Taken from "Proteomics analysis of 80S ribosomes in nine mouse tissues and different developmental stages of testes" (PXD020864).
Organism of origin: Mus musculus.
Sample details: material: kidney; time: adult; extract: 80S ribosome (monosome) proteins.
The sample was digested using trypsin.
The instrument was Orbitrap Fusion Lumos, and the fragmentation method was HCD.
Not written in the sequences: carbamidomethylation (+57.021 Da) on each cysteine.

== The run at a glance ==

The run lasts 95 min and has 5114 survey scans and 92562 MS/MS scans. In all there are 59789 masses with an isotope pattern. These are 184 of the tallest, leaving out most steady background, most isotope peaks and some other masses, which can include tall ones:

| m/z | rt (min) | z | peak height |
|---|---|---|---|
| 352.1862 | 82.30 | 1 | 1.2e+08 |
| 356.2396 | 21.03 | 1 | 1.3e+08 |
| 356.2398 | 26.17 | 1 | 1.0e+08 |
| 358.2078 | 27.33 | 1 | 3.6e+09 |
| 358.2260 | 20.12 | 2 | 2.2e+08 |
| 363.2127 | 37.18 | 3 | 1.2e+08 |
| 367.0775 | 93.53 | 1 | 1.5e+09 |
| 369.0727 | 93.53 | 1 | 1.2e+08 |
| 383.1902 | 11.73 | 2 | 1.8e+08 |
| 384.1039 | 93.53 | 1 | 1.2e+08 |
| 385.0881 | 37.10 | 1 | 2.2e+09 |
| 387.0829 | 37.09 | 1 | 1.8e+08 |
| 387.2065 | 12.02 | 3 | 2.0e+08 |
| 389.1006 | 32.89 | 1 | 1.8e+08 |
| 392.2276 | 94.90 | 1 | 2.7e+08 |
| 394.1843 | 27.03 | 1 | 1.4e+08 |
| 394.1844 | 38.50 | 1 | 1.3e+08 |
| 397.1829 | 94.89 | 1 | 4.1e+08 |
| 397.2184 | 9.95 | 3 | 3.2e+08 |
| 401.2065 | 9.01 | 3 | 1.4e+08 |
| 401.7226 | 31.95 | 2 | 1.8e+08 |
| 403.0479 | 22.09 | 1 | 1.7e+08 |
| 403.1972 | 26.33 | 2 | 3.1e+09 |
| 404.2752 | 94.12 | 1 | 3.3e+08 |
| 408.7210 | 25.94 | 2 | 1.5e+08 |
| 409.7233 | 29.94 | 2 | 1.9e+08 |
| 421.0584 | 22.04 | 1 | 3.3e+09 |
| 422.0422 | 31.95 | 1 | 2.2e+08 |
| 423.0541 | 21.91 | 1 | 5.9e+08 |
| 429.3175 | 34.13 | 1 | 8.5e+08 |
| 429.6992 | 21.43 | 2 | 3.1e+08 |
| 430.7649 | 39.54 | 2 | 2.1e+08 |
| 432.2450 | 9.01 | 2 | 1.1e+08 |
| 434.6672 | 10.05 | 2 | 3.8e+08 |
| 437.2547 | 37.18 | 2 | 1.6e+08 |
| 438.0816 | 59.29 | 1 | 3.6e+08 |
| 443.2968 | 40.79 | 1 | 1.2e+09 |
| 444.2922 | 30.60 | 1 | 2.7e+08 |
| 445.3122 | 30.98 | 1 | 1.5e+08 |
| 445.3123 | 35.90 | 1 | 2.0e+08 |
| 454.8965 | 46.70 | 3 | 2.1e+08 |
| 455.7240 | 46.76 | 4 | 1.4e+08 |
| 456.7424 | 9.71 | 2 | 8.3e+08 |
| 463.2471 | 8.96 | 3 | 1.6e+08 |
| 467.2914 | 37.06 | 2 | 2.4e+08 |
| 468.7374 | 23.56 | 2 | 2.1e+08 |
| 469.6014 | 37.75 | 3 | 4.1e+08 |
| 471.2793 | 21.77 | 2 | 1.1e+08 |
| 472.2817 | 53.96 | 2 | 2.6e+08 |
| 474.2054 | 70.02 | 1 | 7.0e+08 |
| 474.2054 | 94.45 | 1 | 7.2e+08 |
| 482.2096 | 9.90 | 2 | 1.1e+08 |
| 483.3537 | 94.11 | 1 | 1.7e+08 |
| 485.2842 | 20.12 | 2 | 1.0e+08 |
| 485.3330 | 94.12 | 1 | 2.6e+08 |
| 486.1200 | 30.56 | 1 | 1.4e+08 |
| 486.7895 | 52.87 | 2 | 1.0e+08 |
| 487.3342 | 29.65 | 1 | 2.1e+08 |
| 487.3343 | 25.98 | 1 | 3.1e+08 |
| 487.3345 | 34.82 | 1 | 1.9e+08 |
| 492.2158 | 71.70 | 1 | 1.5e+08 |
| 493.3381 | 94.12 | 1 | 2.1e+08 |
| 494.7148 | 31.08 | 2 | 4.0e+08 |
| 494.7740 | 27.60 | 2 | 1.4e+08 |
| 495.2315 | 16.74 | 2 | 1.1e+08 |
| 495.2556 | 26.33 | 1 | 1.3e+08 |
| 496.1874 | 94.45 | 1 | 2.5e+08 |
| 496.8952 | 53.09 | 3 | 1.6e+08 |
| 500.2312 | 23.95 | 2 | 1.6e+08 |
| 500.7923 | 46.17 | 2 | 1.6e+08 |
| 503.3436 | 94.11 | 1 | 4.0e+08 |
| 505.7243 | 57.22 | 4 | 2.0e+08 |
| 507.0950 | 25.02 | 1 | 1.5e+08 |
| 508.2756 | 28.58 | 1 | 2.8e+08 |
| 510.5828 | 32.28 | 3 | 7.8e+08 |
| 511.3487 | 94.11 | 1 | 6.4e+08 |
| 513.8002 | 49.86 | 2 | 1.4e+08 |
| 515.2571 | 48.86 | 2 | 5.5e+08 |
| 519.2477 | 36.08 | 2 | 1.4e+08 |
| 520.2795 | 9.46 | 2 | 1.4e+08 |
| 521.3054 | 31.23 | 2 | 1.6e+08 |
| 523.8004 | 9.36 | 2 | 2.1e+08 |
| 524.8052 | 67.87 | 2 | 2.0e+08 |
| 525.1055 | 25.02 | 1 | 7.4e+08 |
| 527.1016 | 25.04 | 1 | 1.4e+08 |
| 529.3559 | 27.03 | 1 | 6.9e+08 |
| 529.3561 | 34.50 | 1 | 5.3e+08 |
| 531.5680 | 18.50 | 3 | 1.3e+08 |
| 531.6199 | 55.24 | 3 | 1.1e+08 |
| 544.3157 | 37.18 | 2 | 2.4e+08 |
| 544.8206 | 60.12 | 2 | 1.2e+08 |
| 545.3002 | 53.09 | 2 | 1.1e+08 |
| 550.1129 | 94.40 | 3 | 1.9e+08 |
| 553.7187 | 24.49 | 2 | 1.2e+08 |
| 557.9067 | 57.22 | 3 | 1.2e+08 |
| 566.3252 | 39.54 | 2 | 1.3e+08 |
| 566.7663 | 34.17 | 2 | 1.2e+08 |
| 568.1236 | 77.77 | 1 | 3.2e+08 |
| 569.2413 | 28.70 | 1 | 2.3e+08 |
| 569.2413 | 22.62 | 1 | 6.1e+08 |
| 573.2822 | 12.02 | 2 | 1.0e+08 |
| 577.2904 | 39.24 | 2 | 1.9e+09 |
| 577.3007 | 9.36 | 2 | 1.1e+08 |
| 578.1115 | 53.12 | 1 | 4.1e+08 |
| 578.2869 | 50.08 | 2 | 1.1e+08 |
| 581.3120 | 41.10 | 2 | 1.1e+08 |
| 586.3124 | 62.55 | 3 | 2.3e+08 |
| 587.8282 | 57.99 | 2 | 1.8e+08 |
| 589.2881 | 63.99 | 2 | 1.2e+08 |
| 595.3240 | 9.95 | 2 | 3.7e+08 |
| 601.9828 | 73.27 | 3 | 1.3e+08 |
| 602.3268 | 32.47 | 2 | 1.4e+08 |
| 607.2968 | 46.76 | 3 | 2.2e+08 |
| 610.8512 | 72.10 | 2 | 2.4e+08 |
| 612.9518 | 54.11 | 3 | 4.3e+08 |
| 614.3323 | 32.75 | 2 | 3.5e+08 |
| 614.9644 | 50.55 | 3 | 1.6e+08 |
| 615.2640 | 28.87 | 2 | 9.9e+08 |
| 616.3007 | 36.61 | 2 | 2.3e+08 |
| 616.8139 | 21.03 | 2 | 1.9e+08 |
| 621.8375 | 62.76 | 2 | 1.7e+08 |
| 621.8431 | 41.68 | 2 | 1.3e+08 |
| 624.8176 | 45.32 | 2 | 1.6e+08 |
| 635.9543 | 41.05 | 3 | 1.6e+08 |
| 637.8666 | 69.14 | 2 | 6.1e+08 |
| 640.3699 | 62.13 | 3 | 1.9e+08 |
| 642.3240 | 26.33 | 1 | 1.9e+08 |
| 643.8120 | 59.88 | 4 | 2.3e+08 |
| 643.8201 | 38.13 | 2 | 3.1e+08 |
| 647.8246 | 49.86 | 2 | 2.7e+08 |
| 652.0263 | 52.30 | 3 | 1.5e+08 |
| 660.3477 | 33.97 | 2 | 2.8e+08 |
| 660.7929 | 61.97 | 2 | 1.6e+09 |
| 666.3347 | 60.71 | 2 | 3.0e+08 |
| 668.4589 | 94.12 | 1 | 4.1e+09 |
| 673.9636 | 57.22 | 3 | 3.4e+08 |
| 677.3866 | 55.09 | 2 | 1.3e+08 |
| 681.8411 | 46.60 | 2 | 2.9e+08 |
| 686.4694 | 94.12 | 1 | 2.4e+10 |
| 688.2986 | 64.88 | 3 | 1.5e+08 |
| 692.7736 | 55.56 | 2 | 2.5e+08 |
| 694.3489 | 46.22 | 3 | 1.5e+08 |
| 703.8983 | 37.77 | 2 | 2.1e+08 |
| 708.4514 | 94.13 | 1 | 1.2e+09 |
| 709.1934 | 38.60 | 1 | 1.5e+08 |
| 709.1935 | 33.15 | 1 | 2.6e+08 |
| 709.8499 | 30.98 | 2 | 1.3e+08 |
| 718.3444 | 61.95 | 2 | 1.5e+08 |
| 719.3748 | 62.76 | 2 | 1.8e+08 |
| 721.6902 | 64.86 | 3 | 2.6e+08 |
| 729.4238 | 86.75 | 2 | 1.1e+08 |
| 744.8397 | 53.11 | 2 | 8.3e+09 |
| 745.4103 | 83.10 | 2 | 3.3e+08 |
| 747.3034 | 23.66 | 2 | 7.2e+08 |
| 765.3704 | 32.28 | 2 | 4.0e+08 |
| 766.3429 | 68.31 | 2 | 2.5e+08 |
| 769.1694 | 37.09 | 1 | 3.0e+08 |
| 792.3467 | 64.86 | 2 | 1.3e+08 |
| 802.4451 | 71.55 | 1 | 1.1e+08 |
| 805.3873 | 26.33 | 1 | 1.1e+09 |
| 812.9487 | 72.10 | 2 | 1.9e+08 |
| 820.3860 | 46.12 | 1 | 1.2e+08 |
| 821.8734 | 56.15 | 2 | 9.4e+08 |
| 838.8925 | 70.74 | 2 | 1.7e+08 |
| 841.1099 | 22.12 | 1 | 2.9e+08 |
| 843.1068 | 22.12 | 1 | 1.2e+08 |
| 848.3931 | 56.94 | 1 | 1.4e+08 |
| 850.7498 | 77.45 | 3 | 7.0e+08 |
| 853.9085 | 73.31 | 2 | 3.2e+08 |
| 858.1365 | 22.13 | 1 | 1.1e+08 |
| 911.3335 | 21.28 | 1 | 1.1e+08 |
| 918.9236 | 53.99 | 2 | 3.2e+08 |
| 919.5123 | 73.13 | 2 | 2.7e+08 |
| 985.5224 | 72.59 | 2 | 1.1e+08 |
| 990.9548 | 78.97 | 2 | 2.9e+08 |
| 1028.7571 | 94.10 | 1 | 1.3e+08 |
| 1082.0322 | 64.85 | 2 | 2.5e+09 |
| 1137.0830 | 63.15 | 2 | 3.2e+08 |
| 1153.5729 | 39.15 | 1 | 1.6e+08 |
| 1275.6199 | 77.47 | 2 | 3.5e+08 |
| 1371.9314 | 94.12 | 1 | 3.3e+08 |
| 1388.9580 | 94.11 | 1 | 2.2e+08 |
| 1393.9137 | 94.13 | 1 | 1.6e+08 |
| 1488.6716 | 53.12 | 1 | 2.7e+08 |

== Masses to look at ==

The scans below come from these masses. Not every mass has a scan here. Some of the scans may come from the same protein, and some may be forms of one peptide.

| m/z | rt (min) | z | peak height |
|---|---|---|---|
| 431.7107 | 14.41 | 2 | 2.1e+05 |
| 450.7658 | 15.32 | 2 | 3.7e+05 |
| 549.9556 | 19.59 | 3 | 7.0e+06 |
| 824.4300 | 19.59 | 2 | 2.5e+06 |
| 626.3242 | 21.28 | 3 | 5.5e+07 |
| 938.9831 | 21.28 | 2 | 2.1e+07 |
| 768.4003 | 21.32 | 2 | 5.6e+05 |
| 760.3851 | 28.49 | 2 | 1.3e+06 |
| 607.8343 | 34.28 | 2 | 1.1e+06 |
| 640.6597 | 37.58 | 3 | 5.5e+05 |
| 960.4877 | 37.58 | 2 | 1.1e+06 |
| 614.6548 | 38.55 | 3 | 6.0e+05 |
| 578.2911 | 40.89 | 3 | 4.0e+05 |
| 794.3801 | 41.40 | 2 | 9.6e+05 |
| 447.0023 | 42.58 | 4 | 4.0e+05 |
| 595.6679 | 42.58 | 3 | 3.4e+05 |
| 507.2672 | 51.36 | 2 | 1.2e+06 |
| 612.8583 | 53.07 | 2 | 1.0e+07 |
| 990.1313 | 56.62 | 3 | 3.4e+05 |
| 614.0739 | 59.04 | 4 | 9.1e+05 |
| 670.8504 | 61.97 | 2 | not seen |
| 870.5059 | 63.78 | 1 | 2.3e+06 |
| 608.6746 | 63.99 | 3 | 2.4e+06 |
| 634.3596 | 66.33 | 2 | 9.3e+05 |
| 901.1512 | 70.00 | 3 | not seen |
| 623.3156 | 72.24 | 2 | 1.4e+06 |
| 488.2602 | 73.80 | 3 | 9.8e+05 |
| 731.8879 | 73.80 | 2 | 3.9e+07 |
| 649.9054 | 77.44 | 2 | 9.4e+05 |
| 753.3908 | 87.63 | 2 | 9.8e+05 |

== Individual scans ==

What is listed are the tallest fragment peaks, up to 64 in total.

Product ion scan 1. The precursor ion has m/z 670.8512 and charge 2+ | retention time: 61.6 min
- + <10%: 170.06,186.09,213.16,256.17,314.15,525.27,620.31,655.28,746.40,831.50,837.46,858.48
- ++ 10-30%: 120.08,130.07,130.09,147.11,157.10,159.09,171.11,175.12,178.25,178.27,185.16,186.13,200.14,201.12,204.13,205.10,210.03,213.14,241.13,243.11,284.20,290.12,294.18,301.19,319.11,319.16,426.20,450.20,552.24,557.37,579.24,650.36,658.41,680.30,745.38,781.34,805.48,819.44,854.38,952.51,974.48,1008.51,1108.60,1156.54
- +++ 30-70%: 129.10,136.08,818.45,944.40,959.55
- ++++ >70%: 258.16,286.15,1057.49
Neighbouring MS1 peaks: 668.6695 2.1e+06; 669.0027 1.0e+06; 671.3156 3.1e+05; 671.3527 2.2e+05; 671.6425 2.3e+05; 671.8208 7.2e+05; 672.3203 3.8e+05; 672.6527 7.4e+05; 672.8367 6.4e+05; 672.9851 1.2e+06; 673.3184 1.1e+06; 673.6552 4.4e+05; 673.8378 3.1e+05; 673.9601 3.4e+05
Best match: TMGVM[+15.9949]FTPLTVK
Conf.: 90%
Alternatives: nothing close
Peak labels:
129.10 y1-H2O
147.11 y1
952.51 y8
120.08 Imm-F
205.10 a2
805.48 y7
557.37 y5
658.41 y6
130.09 y1-NH3
290.12 b3
1108.60 y10

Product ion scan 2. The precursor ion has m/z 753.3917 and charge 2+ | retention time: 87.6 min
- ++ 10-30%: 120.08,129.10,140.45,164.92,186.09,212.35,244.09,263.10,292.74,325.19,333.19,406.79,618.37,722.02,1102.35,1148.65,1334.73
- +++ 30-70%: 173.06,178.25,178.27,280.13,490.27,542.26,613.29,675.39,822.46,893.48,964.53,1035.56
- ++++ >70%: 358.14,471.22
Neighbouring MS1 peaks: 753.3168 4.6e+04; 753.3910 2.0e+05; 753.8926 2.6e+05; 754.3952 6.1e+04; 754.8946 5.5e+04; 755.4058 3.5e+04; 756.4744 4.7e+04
Best match: [+43.0058]-EANLAAAFGKPINF
Conf.: 90%
Alternatives: nothing close
Peak labels:
358.14 b3
471.22 b4
490.27 y4
964.53 y9
542.26 b5
1035.56 y10
893.48 y8
613.29 b6
173.06 b1
822.46 y7
675.39 y6
280.13 y2
244.09 b2
325.19 internal-PIN
333.19 internal-FGK
1148.65 y11
618.37 y5
186.09 internal-AN
263.10 y2-NH3
120.08 Imm-F

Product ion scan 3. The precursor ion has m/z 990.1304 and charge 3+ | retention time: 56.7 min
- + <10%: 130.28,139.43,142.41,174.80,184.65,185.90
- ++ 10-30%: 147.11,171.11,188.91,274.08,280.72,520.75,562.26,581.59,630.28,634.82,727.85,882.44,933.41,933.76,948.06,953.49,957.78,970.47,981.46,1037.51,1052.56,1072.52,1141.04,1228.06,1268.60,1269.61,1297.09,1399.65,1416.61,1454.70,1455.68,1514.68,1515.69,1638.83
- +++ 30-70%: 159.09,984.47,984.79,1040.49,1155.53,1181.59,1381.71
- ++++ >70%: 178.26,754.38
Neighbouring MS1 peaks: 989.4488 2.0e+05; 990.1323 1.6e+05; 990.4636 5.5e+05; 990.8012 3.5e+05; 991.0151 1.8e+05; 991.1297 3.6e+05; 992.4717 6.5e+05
Best match: VASEQSSHATCTVGVWIDAGSRYETEK
Conf.: 90%
Alternatives: nothing close
Peak labels:
1155.53 y10
984.47 p-NH3+++
1040.49 y9
159.09 Imm-W
1454.70 y12
1515.69 b15 M+1
1269.61 y11 M+1
727.85 y12++
1268.60 y11
1514.68 b15
147.11 y1
520.75 y9++
1399.65 y25++
171.11 b2
630.28 b12++
Likely interfering peptide: AASISAVSLEVAQPGPSSGPR (2+), giving y8 754.38, y9 882.44, y10 953.49, y12 1181.59, y14 1381.71

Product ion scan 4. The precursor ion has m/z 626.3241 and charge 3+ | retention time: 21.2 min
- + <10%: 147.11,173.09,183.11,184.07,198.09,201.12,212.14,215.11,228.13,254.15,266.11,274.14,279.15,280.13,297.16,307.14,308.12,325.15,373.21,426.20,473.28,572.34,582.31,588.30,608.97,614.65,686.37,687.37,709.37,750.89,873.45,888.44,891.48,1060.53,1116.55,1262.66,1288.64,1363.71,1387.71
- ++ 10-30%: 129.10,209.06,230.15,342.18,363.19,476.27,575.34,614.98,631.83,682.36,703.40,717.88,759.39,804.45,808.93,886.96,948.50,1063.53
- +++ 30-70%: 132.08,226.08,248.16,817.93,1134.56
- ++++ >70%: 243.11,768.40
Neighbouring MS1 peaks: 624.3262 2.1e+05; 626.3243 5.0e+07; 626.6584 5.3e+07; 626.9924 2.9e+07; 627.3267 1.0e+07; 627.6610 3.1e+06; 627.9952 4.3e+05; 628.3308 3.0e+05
Best match: NQVTATKADGSTQVIDTK
Conf.: 99%
Alternatives: nothing close
Peak labels:
243.11 b2
768.40 y15++
817.93 y16++
248.16 y2
226.08 b2-NH3
1134.56 y11
1063.53 y10
342.18 b3
363.19 y3
476.27 y4
129.10 y1-H2O
948.50 y9
230.15 y2-H2O
682.36 y13++
575.34 y5
717.88 y14++
631.83 y12++
759.39 y15-H2O++
703.40 y6
804.45 y7
808.93 y16-H2O++
147.11 y1
1262.66 y12
325.15 b3-NH3
1116.55 y11-H2O
891.48 y8
173.09 y3-H2O++
215.11 a2
686.37 y6-NH3
183.11 internal-VT-H2O
201.12 internal-VT
1363.71 y13
373.21 internal-VTAT
426.20 b4-NH3
274.14 internal-TAT
228.13 internal-QV

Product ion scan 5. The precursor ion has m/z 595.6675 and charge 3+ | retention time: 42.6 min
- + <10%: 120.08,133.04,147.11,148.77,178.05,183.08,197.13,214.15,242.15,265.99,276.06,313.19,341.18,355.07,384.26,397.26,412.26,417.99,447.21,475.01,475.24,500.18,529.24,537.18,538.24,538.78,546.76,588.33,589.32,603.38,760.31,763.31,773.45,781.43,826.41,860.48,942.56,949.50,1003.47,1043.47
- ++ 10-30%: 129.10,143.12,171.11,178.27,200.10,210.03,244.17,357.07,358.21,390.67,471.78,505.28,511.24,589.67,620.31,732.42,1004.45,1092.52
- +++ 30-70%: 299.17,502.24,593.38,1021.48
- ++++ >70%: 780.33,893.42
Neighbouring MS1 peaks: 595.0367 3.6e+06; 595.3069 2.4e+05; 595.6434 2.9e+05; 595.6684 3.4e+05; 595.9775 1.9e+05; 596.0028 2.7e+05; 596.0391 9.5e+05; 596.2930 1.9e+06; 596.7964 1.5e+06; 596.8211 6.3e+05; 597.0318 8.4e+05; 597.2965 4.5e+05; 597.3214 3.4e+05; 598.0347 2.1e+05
Best match: QWKIEGTPLETVQKK
Conf.: 90%
Alternatives: nothing close
Peak labels:
471.78 y8++
129.10 y1-H2O
589.67 p-H2O+++
732.42 y6
147.11 y1
942.56 y8
603.38 y5
826.41 b7-NH3
Likely interfering peptide: VAQLCDFNPK (2+), giving b2 171.11, y2 244.17, b3 299.17, y3 358.21, b4 412.26, y4 505.28, y5 620.31, y6 780.33, y7 893.42, y8 1021.48, y9 1092.52

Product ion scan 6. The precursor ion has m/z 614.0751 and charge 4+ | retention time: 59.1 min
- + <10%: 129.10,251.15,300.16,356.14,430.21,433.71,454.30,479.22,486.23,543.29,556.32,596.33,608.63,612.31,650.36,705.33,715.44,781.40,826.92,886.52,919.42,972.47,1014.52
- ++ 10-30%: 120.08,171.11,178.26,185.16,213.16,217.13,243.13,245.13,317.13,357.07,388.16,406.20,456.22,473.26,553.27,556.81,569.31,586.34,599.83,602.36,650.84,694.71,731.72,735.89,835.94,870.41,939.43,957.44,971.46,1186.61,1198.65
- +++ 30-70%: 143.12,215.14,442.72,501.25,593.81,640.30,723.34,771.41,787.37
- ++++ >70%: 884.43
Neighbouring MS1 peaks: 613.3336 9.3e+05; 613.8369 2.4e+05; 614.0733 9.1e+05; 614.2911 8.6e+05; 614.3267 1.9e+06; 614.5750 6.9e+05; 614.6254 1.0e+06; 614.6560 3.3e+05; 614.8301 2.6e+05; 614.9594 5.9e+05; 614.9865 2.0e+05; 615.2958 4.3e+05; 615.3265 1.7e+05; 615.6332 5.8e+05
Best match: LEEPEESKVLTPEEQLADKLR
Conf.: 90%
Alternatives: nothing close
Peak labels:
215.14 a2
694.71 y18+++
243.13 b2
599.83 y10++
1198.65 y10
602.36 y5
650.36 y11++
715.44 y6
Likely interfering peptide: LHTQDQFSPFSFSSGR (3+), giving b2 251.15, y4 406.20, y5 553.27, y6 640.30, b6 723.34, y7 787.37, b7 870.41, y8 884.43, b8 957.44, y9 971.46

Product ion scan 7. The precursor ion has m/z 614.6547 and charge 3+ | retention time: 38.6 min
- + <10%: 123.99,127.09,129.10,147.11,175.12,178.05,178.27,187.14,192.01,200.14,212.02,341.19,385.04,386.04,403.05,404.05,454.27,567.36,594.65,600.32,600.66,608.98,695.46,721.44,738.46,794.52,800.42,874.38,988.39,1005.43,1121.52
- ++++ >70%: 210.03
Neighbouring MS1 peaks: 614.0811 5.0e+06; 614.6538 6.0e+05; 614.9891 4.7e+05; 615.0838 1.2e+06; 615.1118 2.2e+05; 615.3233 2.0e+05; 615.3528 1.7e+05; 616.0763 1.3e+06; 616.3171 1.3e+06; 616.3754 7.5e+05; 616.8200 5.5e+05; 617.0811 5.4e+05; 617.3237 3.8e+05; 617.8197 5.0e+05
Best match: AKTNADTDGMVK[+43.0058]ILGHK
Conf.: 25%
Alternatives: [+43.0058]-AKTNADTDGMVKILGHK, probability 10%
Peak labels for the first candidate:
129.10 y1-H2O
567.36 y5
1005.43 b10
200.14 b2
454.27 y4
721.44 y6-NH3
738.46 y6
874.38 b9
341.19 y3
608.98 p-NH3+++
147.11 y1

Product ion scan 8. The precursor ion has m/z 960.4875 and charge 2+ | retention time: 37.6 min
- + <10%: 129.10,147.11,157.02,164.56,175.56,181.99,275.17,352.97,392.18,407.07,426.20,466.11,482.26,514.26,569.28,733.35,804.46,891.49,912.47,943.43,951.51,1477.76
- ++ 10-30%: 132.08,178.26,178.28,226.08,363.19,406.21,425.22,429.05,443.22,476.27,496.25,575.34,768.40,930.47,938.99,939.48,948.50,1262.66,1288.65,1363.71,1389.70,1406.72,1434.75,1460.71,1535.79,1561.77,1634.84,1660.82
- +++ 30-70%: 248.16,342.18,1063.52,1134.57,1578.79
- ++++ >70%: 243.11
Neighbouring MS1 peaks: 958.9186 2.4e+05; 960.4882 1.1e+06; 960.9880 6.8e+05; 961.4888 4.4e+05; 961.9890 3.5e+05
Relative to scan 4, this peptide measures about 43.01 Da heavier. Shared peaks include scan 4's y2, y3, y4, y5, y8, y9, y10 and y11. Shifted by that mass: that scan's y13 to 1406.72.
Best match: NQVTATK[+43.0058]ADGSTQVIDTK
Conf.: 90%
Alternatives: nothing close
Peak labels:
243.11 b2
1134.57 y11
342.18 b3
1063.52 y10
248.16 y2
1578.79 y15
948.50 y9
226.08 b2-NH3
476.27 y4
363.19 y3
1389.70 y13-NH3
1460.71 y14-NH3
1406.72 y13
496.25 b5-H2O
1561.77 y15-NH3
575.34 y5
1660.82 y16-NH3
443.22 b4
1288.65 y12-NH3
768.40 b7-H2O
425.22 b4-H2O
1477.76 y14
891.49 y8
514.26 b5
426.20 b4-NH3
129.10 y1-H2O
147.11 y1

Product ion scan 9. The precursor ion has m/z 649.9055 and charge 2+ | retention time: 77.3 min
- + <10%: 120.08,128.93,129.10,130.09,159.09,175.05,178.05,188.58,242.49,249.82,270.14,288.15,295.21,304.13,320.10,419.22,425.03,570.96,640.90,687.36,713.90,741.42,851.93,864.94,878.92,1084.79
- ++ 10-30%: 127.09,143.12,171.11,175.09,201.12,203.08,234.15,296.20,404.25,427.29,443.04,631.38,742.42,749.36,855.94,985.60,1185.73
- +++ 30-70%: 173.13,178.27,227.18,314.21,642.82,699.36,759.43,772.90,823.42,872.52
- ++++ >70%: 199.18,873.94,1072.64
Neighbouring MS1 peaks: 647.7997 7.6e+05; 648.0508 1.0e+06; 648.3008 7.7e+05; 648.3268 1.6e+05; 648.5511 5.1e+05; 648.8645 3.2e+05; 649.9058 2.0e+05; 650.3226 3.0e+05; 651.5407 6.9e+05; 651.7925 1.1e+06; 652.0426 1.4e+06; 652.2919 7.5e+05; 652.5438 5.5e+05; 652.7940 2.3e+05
Best match: ILSLLQNLGISK
Conf.: 99%
Alternatives: nothing close
Peak labels:
1072.64 y10
199.18 a2
872.52 y8
173.13 internal-LS-CO
227.18 b2
759.43 y7
314.21 b3
296.20 b3-H2O
143.12 internal-LG-CO
201.12 internal-LS
631.38 y6
1185.73 y11
171.11 internal-LG
985.60 y9
234.15 y2
404.25 y4
427.29 b4
741.42 y7-H2O
640.90 p-H2O++
129.10 y1-H2O
130.09 y1-NH3

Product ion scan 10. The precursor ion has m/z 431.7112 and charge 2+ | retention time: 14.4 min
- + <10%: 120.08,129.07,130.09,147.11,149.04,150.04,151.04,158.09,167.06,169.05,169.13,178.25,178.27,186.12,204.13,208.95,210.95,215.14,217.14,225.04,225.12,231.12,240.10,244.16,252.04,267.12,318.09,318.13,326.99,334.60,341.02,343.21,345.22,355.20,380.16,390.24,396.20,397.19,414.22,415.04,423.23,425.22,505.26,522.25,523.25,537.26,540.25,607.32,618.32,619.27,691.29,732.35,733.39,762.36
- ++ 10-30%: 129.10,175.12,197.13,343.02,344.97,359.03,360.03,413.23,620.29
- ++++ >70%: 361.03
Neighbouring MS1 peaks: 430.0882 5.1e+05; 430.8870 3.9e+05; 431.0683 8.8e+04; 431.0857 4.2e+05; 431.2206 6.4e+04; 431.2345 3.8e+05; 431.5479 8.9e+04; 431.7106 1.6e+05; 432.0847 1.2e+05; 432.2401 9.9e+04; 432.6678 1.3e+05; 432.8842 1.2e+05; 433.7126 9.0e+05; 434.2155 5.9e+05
Best match: EIDDSVGK
Conf.: 90%
Alternatives: nothing close
Peak labels:
129.10 y1-H2O
620.29 y6
204.13 y2
215.14 a2
147.11 y1
390.24 y4
225.12 b2-H2O
505.26 y5
186.12 y2-H2O
130.09 y1-NH3

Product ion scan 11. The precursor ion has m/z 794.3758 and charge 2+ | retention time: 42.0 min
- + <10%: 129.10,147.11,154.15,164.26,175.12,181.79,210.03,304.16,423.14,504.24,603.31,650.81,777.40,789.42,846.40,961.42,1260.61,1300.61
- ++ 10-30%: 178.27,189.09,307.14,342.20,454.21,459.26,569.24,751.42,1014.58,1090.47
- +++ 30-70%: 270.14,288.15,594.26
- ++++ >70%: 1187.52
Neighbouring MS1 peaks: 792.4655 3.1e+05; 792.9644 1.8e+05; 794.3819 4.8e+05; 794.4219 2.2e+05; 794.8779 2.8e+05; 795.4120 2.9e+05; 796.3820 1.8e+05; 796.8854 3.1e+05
Best match: TSVLPEDQDVAEER
Conf.: 99%
Alternatives: nothing close
Peak labels:
1187.52 y10
270.14 b3-H2O
288.15 b3
594.26 y10++
189.09 b2
1090.47 y9
961.42 y8
1300.61 y11
846.40 y7
603.31 y5
650.81 y11++
504.24 y4
175.12 y1
304.16 y2

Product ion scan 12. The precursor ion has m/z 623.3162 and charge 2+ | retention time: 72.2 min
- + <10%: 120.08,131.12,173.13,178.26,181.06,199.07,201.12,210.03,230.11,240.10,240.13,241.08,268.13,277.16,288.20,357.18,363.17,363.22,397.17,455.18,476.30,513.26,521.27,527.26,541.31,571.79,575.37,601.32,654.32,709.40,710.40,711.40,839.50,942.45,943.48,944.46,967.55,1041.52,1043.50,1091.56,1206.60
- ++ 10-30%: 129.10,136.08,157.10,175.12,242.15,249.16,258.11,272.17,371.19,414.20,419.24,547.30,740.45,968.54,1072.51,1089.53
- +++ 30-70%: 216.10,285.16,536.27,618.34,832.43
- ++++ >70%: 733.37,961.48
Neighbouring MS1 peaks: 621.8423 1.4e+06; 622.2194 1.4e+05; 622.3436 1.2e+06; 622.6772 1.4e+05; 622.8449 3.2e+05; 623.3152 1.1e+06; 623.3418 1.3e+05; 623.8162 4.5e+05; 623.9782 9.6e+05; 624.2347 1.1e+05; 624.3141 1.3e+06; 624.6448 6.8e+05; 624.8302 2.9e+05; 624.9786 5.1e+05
Best match: [+43.0058]-IQEVDAQMLR
Conf.: 85%
Alternatives: nothing close
Peak labels:
733.37 y6
961.48 y8
832.43 y7
618.34 y5
536.27 y9-H2O++
285.16 b2
129.10 a1
258.11 internal-QE
414.20 b3
1089.53 y9
175.12 y1
419.24 y3
157.10 b1
547.30 y4
1072.51 y9-NH3
268.13 b2-NH3
288.20 y2
397.17 b3-NH3
240.10 internal-QE-H2O
357.18 internal-QEV
230.11 internal-QE-CO

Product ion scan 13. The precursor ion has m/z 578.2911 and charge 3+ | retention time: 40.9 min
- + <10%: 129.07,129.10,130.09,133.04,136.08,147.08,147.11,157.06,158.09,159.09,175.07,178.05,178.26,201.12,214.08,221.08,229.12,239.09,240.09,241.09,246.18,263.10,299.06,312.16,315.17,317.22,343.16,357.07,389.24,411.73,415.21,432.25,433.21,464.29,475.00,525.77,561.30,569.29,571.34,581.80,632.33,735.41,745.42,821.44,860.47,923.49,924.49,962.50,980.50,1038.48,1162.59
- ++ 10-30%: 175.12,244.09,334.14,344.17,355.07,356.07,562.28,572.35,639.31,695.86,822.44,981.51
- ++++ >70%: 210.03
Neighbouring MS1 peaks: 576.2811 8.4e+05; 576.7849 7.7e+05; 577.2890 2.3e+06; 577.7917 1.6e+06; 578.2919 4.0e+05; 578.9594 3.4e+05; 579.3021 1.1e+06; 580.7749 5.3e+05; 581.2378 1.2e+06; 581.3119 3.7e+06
Best match: GGEVLDSSQDDIKLEK
Conf.: 90%
Alternatives: nothing close
Peak labels:
244.09 b3
639.31 y11++
695.86 y12++
147.11 y1
129.10 y1-H2O
581.80 y10++
860.47 y7
130.09 y1-NH3
343.16 b4
1162.59 y10
389.24 y3

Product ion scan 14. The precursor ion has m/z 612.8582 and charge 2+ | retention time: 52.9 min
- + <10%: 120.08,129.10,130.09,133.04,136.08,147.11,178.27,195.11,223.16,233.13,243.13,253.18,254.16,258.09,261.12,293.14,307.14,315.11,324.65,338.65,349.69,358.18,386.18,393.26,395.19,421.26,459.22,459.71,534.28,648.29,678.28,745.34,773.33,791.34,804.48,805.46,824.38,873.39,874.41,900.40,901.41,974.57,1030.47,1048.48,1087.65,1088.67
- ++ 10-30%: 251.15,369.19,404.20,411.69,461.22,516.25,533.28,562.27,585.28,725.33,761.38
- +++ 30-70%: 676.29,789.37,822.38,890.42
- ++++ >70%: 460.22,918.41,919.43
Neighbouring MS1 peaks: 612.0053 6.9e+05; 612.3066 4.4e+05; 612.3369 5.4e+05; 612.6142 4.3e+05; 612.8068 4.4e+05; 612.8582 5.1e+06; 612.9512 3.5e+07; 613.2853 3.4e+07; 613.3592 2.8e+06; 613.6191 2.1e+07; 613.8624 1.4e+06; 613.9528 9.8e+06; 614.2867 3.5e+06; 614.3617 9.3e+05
Best match: HLGLPVFNTVK
Conf.: 90%
Alternatives: nothing close
Peak labels:
251.15 b2
974.57 y9
223.16 a2
147.11 y1
129.10 y1-H2O
1087.65 y10
421.26 b4
130.09 y1-NH3
120.08 Imm-F
393.26 a4

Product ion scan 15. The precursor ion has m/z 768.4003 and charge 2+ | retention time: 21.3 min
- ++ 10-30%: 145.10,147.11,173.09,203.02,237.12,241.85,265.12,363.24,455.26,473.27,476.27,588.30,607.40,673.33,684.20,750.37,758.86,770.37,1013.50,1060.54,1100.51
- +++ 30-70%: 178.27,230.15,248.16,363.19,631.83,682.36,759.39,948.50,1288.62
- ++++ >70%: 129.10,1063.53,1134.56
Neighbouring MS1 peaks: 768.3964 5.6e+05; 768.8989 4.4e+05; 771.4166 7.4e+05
Relative to scan 4, the neutral mass is about 341.16 Da lighter. The peaks in common include that scan's y2, y3, y4, y9, y10, y11, y12++ and y13++.
Best match: TATKADGSTQVIDTK
Conf.: 99%
Alternatives: nothing close
Peak labels:
1134.56 y11
129.10 y1-H2O
1063.53 y10
248.16 y2
230.15 y2-H2O
948.50 y9
759.39 p-H2O++
1288.62 b13
682.36 y13++
363.19 y3
631.83 y12++
476.27 y4
147.11 y1
588.30 b6
173.09 b2
1060.54 b11
473.27 b5
145.10 a2
455.26 b5-H2O

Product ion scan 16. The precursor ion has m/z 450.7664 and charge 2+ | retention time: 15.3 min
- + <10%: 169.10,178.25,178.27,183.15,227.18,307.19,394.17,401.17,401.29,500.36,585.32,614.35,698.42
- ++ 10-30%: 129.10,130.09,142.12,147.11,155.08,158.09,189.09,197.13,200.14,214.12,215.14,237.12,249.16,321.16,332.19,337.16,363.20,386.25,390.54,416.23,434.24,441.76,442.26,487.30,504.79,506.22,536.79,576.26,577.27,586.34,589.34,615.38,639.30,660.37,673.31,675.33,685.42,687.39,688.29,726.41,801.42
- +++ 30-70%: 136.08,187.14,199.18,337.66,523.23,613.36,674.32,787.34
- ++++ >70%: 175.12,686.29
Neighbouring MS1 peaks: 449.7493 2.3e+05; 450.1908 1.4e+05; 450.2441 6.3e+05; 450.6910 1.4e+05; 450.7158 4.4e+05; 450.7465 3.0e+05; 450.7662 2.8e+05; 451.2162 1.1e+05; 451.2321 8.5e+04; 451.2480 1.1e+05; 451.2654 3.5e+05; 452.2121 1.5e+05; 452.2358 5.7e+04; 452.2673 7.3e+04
Best match: ERDVILR
Conf.: 65%
Alternatives: nothing close
Peak labels:
175.12 y1
386.25 y6++
441.76 p-H2O++
158.09 y1-NH3
615.38 y5
726.41 b6
698.42 a6
401.17 b3
401.29 y3
500.36 y4

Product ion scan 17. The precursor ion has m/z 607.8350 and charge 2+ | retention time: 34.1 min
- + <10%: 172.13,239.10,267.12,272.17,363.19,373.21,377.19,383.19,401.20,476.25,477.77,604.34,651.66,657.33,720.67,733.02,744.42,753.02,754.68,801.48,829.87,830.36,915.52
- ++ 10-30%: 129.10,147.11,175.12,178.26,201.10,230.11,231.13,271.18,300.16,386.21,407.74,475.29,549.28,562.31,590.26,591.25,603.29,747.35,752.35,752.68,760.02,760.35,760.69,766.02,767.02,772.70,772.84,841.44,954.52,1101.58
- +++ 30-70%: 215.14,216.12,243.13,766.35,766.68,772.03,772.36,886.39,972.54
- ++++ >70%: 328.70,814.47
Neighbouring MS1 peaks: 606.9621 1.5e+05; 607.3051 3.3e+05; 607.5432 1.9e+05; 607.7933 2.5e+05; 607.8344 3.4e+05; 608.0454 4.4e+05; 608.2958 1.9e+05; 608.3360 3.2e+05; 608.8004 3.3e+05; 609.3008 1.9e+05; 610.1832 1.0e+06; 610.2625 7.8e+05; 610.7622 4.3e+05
Best match: IEGTPLETVQK
Conf.: 99%
Alternatives: nothing close
Peak labels:
814.47 y7
215.14 a2
972.54 y9
243.13 b2
841.44 b8
129.10 y1-H2O
1101.58 y10
407.74 y7++
300.16 b3
954.52 y9-H2O
147.11 y1
475.29 y4
401.20 b4
383.19 b4-H2O
477.77 y9-H2O++
604.34 y5
373.21 a4
915.52 y8

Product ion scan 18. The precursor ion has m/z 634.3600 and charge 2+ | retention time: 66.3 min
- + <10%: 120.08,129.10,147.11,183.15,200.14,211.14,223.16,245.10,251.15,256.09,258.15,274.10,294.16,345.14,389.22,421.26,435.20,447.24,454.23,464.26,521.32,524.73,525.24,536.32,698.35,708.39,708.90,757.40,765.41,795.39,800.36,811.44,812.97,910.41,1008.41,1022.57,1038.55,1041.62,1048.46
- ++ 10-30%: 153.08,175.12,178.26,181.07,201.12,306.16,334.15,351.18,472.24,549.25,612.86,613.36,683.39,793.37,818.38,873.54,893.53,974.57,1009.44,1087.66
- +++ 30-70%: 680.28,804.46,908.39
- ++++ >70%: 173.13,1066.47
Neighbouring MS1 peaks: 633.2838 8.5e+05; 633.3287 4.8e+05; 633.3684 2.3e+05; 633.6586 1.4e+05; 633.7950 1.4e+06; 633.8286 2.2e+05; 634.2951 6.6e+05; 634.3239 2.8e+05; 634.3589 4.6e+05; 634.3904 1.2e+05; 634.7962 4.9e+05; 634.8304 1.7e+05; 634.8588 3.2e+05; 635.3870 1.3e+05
Compared with scan 14, the neutral mass is about 43.00 Da heavier. The peaks in common include that scan's y1, y9 and y10. Shifted by that mass: that scan's b2 to 294.16, b4 to 464.26.
Best match: [+43.0058]-HLGLPVFNTVK
Conf.: 90%
Alternatives: nothing close
Peak labels:
804.46 y7
974.57 y9
181.07 b1
1087.66 y10
153.08 a1
351.18 b3
129.10 y1-H2O
294.16 b2
147.11 y1
464.26 b4
120.08 Imm-F

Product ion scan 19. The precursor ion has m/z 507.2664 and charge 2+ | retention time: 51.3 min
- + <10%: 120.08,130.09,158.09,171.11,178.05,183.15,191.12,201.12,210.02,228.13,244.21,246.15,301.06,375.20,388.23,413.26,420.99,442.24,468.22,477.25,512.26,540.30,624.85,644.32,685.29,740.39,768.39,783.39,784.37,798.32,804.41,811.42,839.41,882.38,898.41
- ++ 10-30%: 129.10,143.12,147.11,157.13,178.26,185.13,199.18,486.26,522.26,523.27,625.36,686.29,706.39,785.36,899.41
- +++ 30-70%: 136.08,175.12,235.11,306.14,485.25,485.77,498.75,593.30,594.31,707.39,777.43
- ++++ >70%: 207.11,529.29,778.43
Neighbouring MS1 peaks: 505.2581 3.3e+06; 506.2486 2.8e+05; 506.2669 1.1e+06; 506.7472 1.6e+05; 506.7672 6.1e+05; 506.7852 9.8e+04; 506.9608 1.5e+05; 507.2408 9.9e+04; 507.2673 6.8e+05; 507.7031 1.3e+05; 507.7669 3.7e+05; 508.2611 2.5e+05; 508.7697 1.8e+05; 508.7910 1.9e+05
Best match: [+43.0058]-GLRDPWAR
Conf.: 70%
Alternatives: nothing close
Peak labels:
529.29 y4
485.25 b4
175.12 y1
498.75 p-NH3++
768.39 b6
468.22 b4-NH3
783.39 y6-NH3
246.15 y2
158.09 y1-NH3
512.26 y4-NH3
644.32 y5
839.41 b7
811.42 a7

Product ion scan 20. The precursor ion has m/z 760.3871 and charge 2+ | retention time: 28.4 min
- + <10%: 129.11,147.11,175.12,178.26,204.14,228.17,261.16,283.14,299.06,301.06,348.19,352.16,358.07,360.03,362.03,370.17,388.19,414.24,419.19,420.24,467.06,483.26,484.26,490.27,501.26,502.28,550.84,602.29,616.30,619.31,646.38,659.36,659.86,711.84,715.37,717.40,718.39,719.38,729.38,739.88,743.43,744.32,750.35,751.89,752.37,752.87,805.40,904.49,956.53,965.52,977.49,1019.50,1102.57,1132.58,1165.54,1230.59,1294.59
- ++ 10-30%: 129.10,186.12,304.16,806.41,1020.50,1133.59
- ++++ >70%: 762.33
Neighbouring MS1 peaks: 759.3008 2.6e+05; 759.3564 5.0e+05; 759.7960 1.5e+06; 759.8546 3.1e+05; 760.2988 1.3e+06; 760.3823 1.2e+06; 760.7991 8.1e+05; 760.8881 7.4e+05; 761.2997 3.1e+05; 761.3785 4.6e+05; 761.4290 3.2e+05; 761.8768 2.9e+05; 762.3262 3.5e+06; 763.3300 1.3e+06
Best match: SDGKIDVSVEAASGGK
Conf.: 90%
Alternatives: nothing close
Peak labels:
129.10 y1-H2O
186.12 y2-H2O
1019.50 y11
805.40 y9
501.26 b5
348.19 y4
1132.58 y12
370.17 b4-H2O
388.19 b4
904.49 y10
490.27 y6
261.16 y3
715.37 b7
619.31 y7
483.26 b5-H2O
204.14 y2
147.11 y1
616.30 b6
659.36 y14++

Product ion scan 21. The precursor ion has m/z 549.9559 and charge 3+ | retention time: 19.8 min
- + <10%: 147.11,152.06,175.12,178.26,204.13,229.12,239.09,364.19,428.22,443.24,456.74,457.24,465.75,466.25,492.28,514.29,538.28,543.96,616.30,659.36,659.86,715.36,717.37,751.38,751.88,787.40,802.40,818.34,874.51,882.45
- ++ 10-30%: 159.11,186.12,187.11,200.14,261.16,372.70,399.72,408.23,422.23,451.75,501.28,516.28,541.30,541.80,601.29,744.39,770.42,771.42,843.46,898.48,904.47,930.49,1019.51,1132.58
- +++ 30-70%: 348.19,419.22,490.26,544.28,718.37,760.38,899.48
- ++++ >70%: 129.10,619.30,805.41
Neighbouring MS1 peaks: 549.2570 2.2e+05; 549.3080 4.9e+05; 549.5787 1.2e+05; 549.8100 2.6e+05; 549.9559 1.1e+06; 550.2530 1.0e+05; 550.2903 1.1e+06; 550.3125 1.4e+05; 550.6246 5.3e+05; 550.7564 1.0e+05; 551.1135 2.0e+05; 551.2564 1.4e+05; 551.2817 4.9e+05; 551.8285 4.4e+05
Compared with scan 20, this peptide measures about 128.09 Da heavier. The peaks in common include scan 20's y3, y4, y6, y7, y9, y10, y11 and y12. Moved by the same mass: that scan's b4 to 516.28 (b5 here), b6 to 744.39 (b7 here), b7 to 843.46 (b8 here).
Best match: KSDGKIDVSVEAASGGK
Conf.: 99%
Alternatives: nothing close
Peak labels:
619.30 y7
129.10 y1-H2O
805.41 y9
490.26 y6
718.37 y8
544.28 p-NH3+++
760.38 y16++
348.19 y4
419.22 y5
187.11 y2-NH3
1019.51 y11
904.47 y10
372.70 b7++
744.39 b7
422.23 b8++
261.16 y3
516.28 b5
1132.58 y12
930.49 b9
601.29 y7-H2O
843.46 b8
186.12 y2-H2O
229.12 internal-ID
457.24 b9-H2O++ M+1
364.19 b7-NH3++
147.11 y1
204.13 y2
787.40 y9-H2O
456.74 b9-H2O++
466.25 b9++ M+1
751.88 b16++ M+1
465.75 b9++
543.96 p-H2O+++
751.38 b16++

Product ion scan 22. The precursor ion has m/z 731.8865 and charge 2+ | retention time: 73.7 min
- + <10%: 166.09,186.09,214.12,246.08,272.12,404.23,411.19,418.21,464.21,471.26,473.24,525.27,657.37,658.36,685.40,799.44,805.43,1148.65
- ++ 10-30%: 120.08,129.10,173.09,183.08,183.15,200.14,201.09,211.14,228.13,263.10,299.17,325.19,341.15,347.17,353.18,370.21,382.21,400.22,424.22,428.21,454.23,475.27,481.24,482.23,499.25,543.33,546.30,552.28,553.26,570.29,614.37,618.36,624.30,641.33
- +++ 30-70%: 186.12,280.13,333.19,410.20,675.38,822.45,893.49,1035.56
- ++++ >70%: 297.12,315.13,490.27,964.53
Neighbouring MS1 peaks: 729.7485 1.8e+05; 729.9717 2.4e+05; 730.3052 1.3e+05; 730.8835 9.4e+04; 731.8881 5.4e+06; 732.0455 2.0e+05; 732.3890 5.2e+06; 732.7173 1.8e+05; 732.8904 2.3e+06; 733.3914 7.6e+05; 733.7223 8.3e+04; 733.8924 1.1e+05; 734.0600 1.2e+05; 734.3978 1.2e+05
Against scan 2, the neutral mass is about 43.01 Da lighter. The peaks in common include scan 2's y4, y5, y6, y7, y8, y9, y10 and y11. Moved by the same mass: that scan's b2 to 201.09, b3 to 315.13, b4 to 428.21, b5 to 499.25, b6 to 570.29.
Best match: EANLAAAFGKPINF
Conf.: 99%
Alternatives: nothing close
Peak labels:
315.13 b3
490.27 y4
297.12 b3-H2O
964.53 y9
1035.56 y10
822.45 y7
893.49 y8
675.38 y6
186.12 internal-GK
333.19 internal-FGK
280.13 y2
410.20 b4-H2O
428.21 b4
325.19 internal-PIN
481.24 b5-H2O
499.25 b5
299.17 internal-ANL
482.23 b5-NH3
400.22 a4
263.10 y2-NH3
228.13 internal-NL
201.09 b2
553.26 b6-NH3
183.08 b2-H2O
618.36 y5
200.14 internal-NL-CO
570.29 b6
552.28 b6-H2O
624.30 b7-NH3
641.33 b7
120.08 Imm-F
370.21 internal-ANLA
347.17 internal-AAFG
211.14 internal-PI
183.15 internal-PI-CO
173.09 a2
404.23 internal-AFGK
411.19 b4-NH3
471.26 a5
166.09 y1
1148.65 y11
473.24 y4-NH3
214.12 internal-AAA
186.09 internal-AN
805.43 y7-NH3

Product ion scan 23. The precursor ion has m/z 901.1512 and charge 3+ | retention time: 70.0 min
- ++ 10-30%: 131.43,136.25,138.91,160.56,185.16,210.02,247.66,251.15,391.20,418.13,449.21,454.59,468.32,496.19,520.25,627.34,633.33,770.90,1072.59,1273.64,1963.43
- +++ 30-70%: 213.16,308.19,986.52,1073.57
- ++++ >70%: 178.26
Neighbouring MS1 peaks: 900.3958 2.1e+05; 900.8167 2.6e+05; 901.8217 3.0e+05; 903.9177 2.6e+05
Best match: VIVFDGVPSKNTVANSPQTLLAGMNK via the M+1 peak
Conf.: 60%
Alternatives: nothing close
Peak labels:
213.16 b2
185.16 a2
633.33 y6
520.25 y5
1273.64 y12
627.34 internal-PSKNTV
449.21 y4

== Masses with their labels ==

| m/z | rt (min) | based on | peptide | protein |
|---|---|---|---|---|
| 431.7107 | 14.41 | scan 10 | EIDDSVGK | Galns |
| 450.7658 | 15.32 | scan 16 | ERDVILR (uncertain) | Uqcrc1, if the peptide is right |
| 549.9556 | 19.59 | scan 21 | KSDGKIDVSVEAASGGK | Dld |
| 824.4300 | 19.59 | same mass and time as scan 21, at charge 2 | KSDGKIDVSVEAASGGK | Dld |
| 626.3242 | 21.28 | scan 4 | NQVTATKADGSTQVIDTK | Dld |
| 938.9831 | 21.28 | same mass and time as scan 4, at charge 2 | NQVTATKADGSTQVIDTK | Dld |
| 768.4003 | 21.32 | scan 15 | TATKADGSTQVIDTK | Dld |
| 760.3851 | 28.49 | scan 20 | SDGKIDVSVEAASGGK | Dld |
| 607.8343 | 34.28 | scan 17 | IEGTPLETVQK | Ndufb3 |
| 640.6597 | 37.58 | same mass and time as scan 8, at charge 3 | NQVTATK[+43.0058]ADGSTQVIDTK | Dld |
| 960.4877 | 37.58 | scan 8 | NQVTATK[+43.0058]ADGSTQVIDTK | Dld |
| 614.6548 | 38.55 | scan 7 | AKTNADTDGMVK[+43.0058]ILGHK (only a guess) | Dld, if the peptide is right |
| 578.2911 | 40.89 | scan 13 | GGEVLDSSQDDIKLEK | Clpx |
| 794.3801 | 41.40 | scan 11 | TSVLPEDQDVAEER | Abca3 |
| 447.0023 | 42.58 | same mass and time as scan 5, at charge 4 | QWKIEGTPLETVQKK | Ndufb3 |
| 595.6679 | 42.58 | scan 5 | QWKIEGTPLETVQKK | Ndufb3 |
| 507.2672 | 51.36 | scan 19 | [+43.0058]-GLRDPWAR (uncertain) | Ndufb3, if the peptide is right |
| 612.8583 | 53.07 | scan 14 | HLGLPVFNTVK | Suclg1 |
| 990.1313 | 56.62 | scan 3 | VASEQSSHATCTVGVWIDAGSRYETEK | Uqcrc1 |
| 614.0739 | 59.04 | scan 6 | LEEPEESKVLTPEEQLADKLR | Eif3j1 (or a close relative) |
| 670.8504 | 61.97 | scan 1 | TMGVM[+15.9949]FTPLTVK | Eif3f |
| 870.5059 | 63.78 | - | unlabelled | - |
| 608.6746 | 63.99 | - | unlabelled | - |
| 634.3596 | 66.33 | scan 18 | [+43.0058]-HLGLPVFNTVK | Suclg1 |
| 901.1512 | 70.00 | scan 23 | VIVFDGVPSKNTVANSPQTLLAGMNK via the M+1 peak (uncertain) | Abce1, if the peptide is right |
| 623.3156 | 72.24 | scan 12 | [+43.0058]-IQEVDAQMLR | Uqcrc1 |
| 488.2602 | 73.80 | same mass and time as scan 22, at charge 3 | EANLAAAFGKPINF | Dld |
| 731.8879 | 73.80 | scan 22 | EANLAAAFGKPINF | Dld |
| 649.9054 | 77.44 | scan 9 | ILSLLQNLGISK | Galns |
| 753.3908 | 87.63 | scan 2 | [+43.0058]-EANLAAAFGKPINF | Dld |

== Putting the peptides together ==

- Scans 2, 4, 8, 15, 20, 21 and 22: 5 peptides of Dihydrolipoyl dehydrogenase, mitochondrial (Dld, O08749). These scans cover residues 160-177, 284-300 and 496-509 of its 509 residues. Scan 7 may belong here too.
- Scans 3 and 12: 2 peptides of Cytochrome b-c1 complex subunit 1, mitochondrial (Uqcrc1, Q9CZ13). These scans cover residues 59-85 and 433-442 of its 480 residues. Scan 16 may belong here too.
- Scans 5 and 17: 2 peptides of NADH dehydrogenase [ubiquinone] 1 beta subcomplex subunit 3 (Ndufb3, Q9CQZ6). These scans cover residues 27-41 of its 104 residues. Scan 19 may belong here too.
- Scans 9 and 10: 2 peptides of N-acetylgalactosamine-6-sulfatase (Galns, Q571E4). These scans cover residues 258-277 of its 520 residues.